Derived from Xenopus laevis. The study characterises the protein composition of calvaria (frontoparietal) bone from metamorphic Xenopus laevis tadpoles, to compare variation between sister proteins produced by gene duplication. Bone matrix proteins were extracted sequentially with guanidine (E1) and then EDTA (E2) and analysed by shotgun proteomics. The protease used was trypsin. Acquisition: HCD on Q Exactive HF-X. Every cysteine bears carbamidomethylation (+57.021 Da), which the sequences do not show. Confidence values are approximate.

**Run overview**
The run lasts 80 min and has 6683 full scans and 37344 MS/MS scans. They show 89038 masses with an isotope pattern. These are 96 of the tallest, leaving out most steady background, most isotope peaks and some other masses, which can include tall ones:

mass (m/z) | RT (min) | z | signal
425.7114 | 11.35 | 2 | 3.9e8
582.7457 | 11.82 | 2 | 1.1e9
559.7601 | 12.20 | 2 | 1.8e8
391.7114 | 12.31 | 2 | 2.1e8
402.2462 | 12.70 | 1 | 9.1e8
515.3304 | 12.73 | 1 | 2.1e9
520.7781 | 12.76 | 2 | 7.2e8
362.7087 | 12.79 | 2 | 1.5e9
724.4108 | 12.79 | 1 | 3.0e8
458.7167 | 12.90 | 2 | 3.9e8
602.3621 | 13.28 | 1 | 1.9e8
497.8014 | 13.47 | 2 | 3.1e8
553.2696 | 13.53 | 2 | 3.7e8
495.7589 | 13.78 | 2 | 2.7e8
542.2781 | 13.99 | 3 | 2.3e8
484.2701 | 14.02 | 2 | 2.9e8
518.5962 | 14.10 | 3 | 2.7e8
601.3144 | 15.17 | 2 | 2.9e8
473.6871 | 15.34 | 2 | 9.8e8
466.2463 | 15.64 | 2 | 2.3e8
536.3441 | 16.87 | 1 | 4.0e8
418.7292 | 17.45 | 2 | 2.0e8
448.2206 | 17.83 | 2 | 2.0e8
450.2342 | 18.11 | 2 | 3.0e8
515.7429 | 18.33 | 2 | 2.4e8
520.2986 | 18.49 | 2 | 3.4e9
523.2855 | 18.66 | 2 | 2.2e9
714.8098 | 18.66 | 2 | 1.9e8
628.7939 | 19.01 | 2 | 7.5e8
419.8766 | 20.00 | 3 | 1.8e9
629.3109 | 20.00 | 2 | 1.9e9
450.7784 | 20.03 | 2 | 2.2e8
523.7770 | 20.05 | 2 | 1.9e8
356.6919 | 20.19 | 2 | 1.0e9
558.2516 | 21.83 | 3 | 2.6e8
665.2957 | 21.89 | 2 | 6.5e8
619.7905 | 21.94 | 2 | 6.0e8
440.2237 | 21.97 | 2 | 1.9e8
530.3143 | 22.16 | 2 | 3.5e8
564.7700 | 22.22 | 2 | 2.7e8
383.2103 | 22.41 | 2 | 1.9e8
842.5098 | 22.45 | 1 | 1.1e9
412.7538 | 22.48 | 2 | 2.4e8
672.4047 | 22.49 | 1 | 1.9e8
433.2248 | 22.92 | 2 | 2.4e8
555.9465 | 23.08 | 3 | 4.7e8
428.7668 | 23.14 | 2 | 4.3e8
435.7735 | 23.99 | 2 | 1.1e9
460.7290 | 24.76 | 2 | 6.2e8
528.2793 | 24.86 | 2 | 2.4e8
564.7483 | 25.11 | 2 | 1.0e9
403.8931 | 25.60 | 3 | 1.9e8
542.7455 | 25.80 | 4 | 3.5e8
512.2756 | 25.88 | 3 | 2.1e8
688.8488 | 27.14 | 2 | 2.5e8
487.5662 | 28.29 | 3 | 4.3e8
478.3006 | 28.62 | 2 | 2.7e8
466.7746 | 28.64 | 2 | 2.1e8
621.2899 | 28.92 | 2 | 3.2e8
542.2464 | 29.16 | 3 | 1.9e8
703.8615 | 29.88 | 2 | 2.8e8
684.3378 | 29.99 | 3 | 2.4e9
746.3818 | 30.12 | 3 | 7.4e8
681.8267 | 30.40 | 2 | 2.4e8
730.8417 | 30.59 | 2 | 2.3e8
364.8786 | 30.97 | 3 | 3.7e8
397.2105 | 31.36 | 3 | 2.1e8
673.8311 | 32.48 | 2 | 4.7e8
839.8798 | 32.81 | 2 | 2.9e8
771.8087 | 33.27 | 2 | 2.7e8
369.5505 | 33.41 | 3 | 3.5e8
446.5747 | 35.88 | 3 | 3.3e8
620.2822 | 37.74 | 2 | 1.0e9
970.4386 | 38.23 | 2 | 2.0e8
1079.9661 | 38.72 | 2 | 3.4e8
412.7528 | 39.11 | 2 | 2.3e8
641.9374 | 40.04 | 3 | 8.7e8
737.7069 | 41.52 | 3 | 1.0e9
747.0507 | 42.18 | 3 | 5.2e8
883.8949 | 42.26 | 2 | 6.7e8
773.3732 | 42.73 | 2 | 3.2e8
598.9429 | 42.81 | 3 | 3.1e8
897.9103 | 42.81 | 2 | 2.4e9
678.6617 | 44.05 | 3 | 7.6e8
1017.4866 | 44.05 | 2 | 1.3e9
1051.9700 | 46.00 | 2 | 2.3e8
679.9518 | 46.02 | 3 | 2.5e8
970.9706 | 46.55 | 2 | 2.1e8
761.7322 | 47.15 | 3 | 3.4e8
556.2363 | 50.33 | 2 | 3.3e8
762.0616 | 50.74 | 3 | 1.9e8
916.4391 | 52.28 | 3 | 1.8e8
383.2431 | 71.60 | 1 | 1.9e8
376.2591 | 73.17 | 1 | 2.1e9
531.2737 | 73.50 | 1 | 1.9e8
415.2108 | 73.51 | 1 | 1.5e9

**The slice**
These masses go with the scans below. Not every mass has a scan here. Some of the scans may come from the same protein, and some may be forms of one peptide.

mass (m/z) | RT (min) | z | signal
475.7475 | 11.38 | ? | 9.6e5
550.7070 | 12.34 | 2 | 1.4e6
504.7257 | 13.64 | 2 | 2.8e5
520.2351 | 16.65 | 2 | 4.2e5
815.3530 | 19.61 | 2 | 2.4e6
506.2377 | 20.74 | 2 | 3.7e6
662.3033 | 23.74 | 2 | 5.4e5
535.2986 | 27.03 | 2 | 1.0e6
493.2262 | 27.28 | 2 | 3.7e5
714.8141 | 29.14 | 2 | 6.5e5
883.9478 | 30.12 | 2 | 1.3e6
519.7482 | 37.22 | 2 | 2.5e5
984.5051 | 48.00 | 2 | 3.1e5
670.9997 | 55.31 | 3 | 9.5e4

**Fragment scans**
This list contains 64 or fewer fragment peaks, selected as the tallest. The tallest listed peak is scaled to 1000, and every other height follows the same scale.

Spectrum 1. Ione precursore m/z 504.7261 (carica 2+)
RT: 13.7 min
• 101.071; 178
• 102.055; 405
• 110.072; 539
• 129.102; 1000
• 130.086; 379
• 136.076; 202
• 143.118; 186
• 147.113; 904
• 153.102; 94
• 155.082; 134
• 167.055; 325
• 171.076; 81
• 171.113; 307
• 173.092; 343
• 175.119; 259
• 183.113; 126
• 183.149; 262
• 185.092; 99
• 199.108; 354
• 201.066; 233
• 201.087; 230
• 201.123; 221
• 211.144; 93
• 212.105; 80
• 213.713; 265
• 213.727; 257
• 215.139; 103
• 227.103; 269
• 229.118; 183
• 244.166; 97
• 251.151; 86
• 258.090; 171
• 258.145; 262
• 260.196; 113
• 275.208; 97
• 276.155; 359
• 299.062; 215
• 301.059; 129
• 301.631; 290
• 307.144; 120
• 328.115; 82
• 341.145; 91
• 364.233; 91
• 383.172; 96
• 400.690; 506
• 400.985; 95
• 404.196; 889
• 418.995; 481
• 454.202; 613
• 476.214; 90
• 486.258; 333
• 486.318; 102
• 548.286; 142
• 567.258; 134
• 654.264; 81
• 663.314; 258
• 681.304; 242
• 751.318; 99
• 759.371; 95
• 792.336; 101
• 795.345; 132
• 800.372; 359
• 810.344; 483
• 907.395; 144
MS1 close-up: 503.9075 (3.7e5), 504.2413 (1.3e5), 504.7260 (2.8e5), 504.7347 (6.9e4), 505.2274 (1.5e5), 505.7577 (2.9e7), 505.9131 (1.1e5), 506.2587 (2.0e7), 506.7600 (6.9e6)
Candidates, best first: {"TPENYPCK": "confident"}
Peak assignments: 129.10 [y1-H2O] | 147.11 [y1] | 404.20 [y3] | 454.20 [y7++] | 810.34 [y6] | 102.06 [immonium E] | 130.09 [y1-NH3] | 199.11 [b2] | 171.11 [a2] | 681.30 [y5] | 136.08 [immonium Y] | 907.40 [y7] | 567.26 [y4] | 307.14 [y2] | 792.34 [y6-H2O] | 341.15 [PEN internal]

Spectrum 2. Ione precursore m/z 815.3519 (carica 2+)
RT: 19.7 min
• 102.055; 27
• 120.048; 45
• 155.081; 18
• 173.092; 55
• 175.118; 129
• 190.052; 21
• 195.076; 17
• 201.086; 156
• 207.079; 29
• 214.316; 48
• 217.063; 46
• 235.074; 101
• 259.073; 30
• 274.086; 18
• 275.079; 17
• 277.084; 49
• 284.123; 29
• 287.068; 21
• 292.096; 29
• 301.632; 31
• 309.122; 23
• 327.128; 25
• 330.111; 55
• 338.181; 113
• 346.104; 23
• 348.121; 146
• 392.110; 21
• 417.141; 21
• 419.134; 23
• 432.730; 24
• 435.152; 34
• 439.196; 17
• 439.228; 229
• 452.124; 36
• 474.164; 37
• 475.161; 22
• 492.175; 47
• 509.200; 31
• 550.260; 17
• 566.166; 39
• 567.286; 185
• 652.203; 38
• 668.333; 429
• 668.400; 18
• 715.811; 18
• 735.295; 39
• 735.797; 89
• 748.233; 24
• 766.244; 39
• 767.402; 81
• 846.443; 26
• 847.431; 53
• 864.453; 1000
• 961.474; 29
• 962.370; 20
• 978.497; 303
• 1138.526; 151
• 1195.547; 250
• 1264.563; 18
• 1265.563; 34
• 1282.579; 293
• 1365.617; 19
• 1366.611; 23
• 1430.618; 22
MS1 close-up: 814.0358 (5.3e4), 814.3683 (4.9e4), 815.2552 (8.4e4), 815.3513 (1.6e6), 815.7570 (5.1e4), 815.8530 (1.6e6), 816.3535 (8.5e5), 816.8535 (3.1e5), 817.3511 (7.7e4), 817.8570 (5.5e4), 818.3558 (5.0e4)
Candidates, best first: {"AEM(ox)SGCNPVTQTYR": "confident"}
Peak assignments: 864.45 [y7] | 668.33 [y5] | 978.50 [y8] | 1282.58 [y11] | 1195.55 [y10] | 439.23 [y3] | 567.29 [y4] | 201.09 [b2] | 1138.53 [y9] | 348.12 [b3] | 175.12 [y1] | 338.18 [y2] | 235.07 [M(ox)S internal] | 767.40 [y6] | 330.11 [b3-H2O] | 173.09 [a2] | 847.43 [y7-NH3] | 277.08 [EM(ox) internal] | 492.18 [b5] | 217.06 [M(ox)S-H2O internal] | 766.24 [b7] | 652.20 [b6] | 474.16 [b5-H2O] | 452.12 [M(ox)SGC internal] | 1265.56 [y11-NH3] | 435.15 [b4] | 259.07 [EM(ox)-H2O internal] | 961.47 [y8-NH3] | 207.08 [M(ox)S-CO internal] | 292.10 [M(ox)SG internal] | 284.12 [b3-CH4SO] | 102.06 [immonium E] | 846.44 [y7-H2O] | 432.73 [y7++] | 748.23 [b7-H2O] | 1366.61 [y12-CH4SO iso1] | 419.13 [SGCN internal] | 417.14 [b4-H2O] | 962.37 [b9] | 1365.62 [y12-CH4SO] | 1264.56 [y11-H2O] | 274.09 [M(ox)SG-H2O internal] | 550.26 [y4-NH3] | 275.08 [CN internal]

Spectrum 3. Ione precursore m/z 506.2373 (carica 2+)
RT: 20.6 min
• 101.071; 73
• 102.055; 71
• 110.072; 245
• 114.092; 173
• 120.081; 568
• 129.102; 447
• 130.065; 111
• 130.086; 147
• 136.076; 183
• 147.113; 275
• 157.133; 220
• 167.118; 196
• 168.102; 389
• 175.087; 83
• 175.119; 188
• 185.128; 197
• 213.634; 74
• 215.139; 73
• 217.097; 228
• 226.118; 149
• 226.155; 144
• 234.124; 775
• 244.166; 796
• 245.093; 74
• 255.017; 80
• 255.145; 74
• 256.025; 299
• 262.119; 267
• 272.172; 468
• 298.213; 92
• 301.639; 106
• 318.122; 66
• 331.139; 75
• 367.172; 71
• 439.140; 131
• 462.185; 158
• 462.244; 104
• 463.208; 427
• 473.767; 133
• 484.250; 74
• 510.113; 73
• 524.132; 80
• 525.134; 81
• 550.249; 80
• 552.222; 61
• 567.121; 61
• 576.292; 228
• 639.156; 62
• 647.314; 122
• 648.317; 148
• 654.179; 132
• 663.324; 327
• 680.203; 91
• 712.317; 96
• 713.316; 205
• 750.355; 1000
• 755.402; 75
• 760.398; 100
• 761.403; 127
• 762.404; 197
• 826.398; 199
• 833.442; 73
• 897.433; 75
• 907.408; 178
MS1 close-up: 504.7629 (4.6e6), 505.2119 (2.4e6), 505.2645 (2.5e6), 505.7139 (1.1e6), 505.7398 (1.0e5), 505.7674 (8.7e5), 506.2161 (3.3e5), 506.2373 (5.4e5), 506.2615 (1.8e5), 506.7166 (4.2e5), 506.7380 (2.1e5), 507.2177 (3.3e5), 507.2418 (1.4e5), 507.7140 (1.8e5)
Candidates, best first: {"NFSSLGACR": "confident"}
Peak assignments: 750.36 [y7] | 234.12 [a2] | 120.08 [immonium F] | 463.21 [y4] | 663.32 [y6] | 262.12 [b2] | 576.29 [y5] | 175.12 [y1] | 331.14 [b3-H2O] | 897.43 [y8] | 245.09 [b2-NH3] | 367.17 [y7-NH3++] | 318.12 [y2-NH3]

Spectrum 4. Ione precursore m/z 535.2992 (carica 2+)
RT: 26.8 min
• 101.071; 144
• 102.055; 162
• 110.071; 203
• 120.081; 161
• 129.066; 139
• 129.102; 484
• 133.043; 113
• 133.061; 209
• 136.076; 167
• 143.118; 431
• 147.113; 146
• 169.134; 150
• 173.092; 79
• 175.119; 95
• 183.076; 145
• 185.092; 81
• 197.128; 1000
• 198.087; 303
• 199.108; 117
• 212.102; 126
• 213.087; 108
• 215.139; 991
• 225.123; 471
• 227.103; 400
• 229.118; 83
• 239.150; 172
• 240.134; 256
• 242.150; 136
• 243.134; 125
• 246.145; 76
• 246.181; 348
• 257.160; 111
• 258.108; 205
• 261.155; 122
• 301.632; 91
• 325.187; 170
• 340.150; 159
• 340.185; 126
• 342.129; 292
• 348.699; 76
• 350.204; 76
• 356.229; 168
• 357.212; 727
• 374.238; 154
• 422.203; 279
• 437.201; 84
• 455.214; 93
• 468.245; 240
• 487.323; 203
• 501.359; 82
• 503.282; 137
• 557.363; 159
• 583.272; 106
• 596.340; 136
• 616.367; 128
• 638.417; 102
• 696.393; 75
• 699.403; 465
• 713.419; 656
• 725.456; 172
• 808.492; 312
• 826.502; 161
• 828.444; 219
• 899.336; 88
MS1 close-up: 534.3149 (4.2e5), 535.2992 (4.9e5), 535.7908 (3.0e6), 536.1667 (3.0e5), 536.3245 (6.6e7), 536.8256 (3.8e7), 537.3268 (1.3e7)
Candidates, best first: {"EAGIPVIENK": "probable"}
Peak assignments: 129.10 [y1-H2O] | 699.40 [y6] | 468.25 [b5] | 258.11 [b3] | 102.06 [a1] | 147.11 [y1] | 183.08 [b2-H2O] | 503.28 [y4] | 261.16 [y2] | 173.09 [a2] | 350.20 [y6++]

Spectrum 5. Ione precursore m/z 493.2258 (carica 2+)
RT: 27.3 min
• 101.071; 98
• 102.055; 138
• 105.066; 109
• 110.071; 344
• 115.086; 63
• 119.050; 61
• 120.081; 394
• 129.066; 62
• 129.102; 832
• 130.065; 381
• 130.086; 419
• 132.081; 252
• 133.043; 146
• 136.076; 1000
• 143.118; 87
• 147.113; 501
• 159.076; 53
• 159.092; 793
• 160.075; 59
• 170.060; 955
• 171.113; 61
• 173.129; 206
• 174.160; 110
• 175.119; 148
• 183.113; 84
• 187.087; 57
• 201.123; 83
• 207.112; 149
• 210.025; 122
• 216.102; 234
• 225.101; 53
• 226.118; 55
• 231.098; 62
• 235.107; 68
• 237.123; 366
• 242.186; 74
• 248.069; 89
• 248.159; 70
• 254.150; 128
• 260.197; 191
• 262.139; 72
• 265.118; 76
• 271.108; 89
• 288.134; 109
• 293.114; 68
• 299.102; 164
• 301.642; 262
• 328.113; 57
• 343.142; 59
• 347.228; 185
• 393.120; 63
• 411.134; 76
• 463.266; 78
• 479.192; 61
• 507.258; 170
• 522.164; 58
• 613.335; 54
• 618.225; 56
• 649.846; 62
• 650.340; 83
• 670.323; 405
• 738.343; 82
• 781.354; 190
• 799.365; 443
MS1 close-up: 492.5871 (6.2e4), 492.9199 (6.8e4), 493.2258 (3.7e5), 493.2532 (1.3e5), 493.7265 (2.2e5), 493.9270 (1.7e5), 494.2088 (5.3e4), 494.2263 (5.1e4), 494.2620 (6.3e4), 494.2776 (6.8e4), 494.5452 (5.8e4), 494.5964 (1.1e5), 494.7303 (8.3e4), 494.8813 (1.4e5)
Candidates, best first: {"WEYCSLK": "confident"}
Peak assignments: 136.08 [immonium Y] | 129.10 [y1-H2O] | 159.09 [immonium W] | 147.11 [y1] | 799.37 [y6] | 130.09 [y1-NH3] | 670.32 [y5] | 260.20 [y2] | 781.35 [y6-H2O] | 347.23 [y3] | 507.26 [y4] | 133.04 [immonium C(cam)] | 102.06 [immonium E] | 288.13 [a2] | 411.13 [YCS internal] | 242.19 [y2-H2O] | 393.12 [YCS-H2O internal] | 479.19 [b3]

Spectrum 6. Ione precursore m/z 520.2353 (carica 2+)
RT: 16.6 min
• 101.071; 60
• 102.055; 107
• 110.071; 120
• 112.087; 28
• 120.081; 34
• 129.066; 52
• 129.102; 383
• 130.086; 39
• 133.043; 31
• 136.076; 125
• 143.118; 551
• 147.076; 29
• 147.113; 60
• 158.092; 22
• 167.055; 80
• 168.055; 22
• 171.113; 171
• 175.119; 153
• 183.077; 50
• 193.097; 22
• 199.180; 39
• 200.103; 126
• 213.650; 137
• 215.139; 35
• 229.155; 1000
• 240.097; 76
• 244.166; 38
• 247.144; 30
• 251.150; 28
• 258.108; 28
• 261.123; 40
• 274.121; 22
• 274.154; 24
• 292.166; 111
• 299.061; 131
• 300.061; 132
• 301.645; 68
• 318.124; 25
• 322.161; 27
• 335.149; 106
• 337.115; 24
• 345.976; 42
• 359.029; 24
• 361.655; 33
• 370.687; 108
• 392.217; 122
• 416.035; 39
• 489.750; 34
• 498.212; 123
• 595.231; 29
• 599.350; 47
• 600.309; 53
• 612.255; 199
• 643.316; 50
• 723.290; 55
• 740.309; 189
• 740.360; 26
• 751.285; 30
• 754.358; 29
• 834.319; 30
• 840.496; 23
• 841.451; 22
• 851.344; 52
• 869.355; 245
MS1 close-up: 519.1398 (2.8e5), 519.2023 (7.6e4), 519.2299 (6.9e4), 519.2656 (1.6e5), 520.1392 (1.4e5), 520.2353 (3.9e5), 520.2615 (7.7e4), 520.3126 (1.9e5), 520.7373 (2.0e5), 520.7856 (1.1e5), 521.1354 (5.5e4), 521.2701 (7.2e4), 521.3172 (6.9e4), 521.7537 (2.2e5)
Candidates, best first: {"GLEQNYCR": "confident"}
Peak assignments: 143.12 [a2] | 869.36 [y6] | 612.26 [y4] | 740.31 [y5] | 171.11 [b2] | 175.12 [y1] | 136.08 [immonium Y] | 498.21 [y3] | 102.06 [immonium E] | 335.15 [y2] | 101.07 [immonium Q] | 723.29 [y5-NH3] | 851.34 [y6-H2O] | 133.04 [immonium C(cam)] | 595.23 [y4-NH3] | 112.09 [immonium R-NH3] | 318.12 [y2-NH3] | 158.09 [y1-NH3]

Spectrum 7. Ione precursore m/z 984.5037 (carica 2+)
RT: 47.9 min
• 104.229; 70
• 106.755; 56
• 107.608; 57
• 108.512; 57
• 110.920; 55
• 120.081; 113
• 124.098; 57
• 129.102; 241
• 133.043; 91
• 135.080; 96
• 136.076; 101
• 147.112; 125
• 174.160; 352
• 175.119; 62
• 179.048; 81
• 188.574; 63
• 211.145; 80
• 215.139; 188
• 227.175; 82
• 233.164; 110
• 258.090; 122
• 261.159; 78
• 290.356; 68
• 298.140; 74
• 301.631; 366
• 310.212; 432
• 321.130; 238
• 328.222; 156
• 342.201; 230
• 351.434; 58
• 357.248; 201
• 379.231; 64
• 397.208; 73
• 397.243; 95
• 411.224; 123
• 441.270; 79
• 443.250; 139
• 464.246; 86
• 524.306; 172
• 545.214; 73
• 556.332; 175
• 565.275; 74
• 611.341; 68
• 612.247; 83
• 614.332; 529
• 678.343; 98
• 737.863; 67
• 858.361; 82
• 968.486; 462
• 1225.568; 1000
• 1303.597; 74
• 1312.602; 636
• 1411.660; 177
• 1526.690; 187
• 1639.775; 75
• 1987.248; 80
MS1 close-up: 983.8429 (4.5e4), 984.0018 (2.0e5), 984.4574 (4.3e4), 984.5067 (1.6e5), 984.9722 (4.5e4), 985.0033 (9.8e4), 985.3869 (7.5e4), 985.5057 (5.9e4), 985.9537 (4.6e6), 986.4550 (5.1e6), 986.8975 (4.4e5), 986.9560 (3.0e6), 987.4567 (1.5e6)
Candidates, best first: {"LTLLDVSPCPEQPCPLK with an M+1 precursor": "confident"}
Peak assignments: 1225.57 [y10] | 1312.60 [y11] | 614.33 [y5] | 968.49 [y8] | 310.21 [b3-H2O] | 129.10 [y1-H2O] | 342.20 [LLD internal] | 357.25 [y3] | 215.14 [b2] | 1526.69 [y13] | 1411.66 [y12] | 556.33 [b5] | 328.22 [b3] | 443.25 [TLLD internal] | 147.11 [y1] | 258.09 [PC internal] | 133.04 [immonium C(cam)] | 612.25 [PCPEQ internal] | 227.18 [LL internal] | 211.15 [PL internal] | 441.27 [LLDV internal] | 1639.78 [y14]

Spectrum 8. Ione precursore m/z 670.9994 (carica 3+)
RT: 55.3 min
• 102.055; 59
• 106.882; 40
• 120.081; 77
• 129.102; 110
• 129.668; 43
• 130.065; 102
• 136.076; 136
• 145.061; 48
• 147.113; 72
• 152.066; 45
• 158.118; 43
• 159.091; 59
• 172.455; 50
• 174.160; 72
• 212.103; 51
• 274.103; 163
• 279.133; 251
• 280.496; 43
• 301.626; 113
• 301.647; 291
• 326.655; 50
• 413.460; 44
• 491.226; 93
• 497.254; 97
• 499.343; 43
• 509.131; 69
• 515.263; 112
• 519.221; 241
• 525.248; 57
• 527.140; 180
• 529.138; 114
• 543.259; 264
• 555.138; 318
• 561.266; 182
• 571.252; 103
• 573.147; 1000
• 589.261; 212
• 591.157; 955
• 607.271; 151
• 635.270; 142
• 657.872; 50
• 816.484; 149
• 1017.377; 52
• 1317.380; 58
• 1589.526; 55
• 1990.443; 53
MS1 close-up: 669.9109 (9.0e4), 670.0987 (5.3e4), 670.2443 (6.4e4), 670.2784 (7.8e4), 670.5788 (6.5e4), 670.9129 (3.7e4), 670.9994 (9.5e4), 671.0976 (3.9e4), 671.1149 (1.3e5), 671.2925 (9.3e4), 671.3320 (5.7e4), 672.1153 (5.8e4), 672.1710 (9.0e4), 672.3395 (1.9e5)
Candidates, best first: none found

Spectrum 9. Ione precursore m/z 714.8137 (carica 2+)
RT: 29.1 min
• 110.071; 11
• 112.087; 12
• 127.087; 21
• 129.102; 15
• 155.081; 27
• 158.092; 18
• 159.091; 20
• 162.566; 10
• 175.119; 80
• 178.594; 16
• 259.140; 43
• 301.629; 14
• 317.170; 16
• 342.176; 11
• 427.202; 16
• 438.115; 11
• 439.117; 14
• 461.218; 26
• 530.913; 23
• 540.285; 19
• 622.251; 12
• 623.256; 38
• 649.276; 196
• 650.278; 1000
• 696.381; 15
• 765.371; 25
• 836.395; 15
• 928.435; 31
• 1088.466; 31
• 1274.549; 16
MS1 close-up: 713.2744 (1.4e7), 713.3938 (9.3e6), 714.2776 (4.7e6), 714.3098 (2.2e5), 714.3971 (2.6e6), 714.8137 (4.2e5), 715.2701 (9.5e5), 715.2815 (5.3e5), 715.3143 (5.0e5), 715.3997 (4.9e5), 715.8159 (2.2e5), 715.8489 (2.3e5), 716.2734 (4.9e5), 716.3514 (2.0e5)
Candidates, best first: {"GPWCYTTDSSVR": "probable"}
Peak assignments: 175.12 [y1] | 1088.47 [y9] | 928.44 [y8] | 155.08 [b2] | 765.37 [y7] | 127.09 [a2] | 159.09 [immonium W] | 158.09 [y1-NH3] | 1274.55 [y10] | 112.09 [immonium R-NH3]

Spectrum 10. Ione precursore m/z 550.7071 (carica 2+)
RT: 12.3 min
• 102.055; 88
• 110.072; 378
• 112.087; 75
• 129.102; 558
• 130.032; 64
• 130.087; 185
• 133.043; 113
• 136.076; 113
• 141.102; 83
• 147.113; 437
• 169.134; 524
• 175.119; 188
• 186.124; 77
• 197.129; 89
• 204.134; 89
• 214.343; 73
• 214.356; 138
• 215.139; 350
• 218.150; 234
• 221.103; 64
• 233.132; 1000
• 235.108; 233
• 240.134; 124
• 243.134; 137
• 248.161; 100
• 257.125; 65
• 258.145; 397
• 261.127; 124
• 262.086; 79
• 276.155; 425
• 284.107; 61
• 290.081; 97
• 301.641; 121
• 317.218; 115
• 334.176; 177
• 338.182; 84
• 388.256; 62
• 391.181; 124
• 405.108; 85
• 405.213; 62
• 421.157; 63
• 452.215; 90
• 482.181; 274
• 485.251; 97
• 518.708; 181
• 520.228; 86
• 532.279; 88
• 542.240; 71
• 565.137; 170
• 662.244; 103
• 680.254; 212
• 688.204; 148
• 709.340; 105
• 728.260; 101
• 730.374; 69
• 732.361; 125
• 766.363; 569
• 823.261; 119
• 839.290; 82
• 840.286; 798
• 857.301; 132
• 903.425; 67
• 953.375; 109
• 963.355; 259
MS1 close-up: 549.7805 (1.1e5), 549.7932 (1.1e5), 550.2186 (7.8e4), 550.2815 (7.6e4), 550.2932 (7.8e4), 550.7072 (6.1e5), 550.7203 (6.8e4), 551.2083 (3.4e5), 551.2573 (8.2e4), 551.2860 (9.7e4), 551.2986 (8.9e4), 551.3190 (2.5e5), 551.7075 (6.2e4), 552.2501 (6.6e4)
Candidates, best first: {"M(ox)ICECDEK": "confident"}
Peak assignments: 233.13 [a2] | 840.29 [y6] | 129.10 [y1-H2O] | 147.11 [y1] | 276.16 [y2] | 258.15 [y2-H2O] | 680.25 [y5] | 130.09 [y1-NH3] | 518.71 [prec-CH4SO++] | 565.14 [CECD internal] | 391.18 [y3] | 261.13 [b2] | 823.26 [y6-NH3] | 133.04 [immonium C(cam)] | 953.38 [y7] | 662.24 [y5-H2O] | 197.13 [b2-CH4SO] | 102.06 [immonium E] | 405.11 [ECD internal] | 421.16 [b3]

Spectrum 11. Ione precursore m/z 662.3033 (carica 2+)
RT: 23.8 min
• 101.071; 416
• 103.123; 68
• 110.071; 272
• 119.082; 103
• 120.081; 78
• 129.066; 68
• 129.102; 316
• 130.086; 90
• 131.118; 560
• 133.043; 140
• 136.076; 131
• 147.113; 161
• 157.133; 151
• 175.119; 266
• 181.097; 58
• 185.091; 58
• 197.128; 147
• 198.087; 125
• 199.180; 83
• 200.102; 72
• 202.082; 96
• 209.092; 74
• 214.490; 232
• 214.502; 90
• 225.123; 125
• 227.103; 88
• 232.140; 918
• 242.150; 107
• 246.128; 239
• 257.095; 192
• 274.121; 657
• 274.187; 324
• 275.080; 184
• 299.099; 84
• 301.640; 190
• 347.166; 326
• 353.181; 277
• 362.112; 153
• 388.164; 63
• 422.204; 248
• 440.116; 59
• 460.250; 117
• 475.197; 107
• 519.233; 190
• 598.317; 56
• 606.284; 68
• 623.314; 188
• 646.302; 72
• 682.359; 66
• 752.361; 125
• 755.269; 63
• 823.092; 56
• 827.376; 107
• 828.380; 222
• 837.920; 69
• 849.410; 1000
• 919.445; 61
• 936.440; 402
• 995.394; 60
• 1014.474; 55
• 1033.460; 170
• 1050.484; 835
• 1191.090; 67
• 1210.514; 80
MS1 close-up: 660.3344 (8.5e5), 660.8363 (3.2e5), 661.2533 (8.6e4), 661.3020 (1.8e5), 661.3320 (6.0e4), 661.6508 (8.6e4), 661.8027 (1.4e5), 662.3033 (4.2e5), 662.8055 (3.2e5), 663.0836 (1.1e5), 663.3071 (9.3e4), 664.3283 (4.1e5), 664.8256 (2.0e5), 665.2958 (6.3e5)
Candidates, best first: {"LCNSPEYLN(deam)GR": "confident"}
Peak assignments: 849.41 [y7] | 232.14 [y2] | 1050.48 [y9] | 274.12 [b2] | 936.44 [y8] | 347.17 [y3] | 175.12 [y1] | 246.13 [a2] | 623.31 [y5] | 275.08 [CN internal] | 1033.46 [y9-NH3] | 362.11 [CNS internal] | 133.04 [immonium C(cam)] | 136.08 [immonium Y] | 752.36 [y6] | 460.25 [y4] | 475.20 [b4] | 202.08 [NS internal] | 227.10 [PE internal] | 1210.51 [y10] | 209.09 [PE-H2O internal] | 606.28 [y5-NH3] | 388.16 [b3] | 185.09 [SP internal]

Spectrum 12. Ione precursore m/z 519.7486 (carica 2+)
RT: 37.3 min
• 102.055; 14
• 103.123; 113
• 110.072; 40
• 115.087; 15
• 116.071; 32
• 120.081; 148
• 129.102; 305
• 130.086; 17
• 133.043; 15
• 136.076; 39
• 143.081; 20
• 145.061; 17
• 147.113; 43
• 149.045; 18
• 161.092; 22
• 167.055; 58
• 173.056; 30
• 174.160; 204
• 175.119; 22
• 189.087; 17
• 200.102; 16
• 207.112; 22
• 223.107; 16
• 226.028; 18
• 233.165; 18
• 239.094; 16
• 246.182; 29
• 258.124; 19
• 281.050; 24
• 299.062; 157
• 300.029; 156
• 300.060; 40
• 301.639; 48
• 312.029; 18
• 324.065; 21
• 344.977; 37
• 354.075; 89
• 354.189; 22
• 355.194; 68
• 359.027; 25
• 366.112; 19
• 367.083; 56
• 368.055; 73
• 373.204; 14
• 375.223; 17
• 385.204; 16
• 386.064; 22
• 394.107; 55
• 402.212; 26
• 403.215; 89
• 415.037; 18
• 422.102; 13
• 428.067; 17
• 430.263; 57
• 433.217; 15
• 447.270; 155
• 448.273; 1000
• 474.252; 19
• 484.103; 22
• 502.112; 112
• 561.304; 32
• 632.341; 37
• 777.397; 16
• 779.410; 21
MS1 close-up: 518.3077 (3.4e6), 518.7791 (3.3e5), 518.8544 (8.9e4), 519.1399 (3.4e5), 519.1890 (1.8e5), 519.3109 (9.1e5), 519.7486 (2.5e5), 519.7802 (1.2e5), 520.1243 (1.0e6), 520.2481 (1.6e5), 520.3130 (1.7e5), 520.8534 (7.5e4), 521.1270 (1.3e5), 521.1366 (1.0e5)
Candidates, best first: {"DGSFAWEVK": "probable"}
Peak assignments: 129.10 [y1-H2O] | 120.08 [immonium F] | 147.11 [y1] | 632.34 [y5] | 561.30 [y4] | 173.06 [b2] | 246.18 [y2] | 779.41 [y6] | 145.06 [a2] | 130.09 [y1-NH3] | 375.22 [y3] | 102.06 [immonium E]

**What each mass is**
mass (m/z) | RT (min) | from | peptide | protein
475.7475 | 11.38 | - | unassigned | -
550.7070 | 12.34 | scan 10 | M(ox)ICECDEK | Phospholipase A2 homolog otoconin-22 (P41485)
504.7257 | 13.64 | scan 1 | TPENYPCK | Plasminogen (A0A8J1KUK1)
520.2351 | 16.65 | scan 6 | GLEQNYCR | Plasminogen (A0A8J1KUK1)
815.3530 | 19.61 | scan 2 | AEM(ox)SGCNPVTQTYR | Phospholipase A2 homolog otoconin-22 (P41485)
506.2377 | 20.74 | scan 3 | NFSSLGACR | Phospholipase A2 homolog otoconin-22 (P41485)
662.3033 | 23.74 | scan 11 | LCNSPEYLN(deam)GR | Plasminogen (A0A8J1KUK1)
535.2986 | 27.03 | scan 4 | EAGIPVIENK | Plasminogen (A0A8J1KUK1)
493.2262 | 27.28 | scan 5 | WEYCSLK | Plasminogen (A0A8J1KUK1)
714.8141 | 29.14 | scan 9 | GPWCYTTDSSVR | Plasminogen (A0A8J1KUK1)
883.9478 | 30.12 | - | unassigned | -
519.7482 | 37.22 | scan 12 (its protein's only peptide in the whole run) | DGSFAWEVK | LRP chaperone MESD (A0A974HTW4) (rests on one peptide)
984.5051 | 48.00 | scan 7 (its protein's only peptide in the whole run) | LTLLDVSPCPEQPCPLK with an M+1 precursor | NPC intracellular cholesterol transporter 2 (A0A974C238) (rests on one peptide)
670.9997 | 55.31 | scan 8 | unassigned | -

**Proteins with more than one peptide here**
- Scans 1, 4, 5, 6, 9 and 11: 6 peptides of Plasminogen (LOC108717414, A0A8J1KUK1). These scans cover residues 160-171, 309-316, 416-423, 442-448 and 714-734 of its 807 residues.
- Scans 2, 3 and 10: 3 peptides of Phospholipase A2 homolog otoconin-22 (P41485). These scans cover residues 54-67, 88-95 and 113-121 of its 127 residues.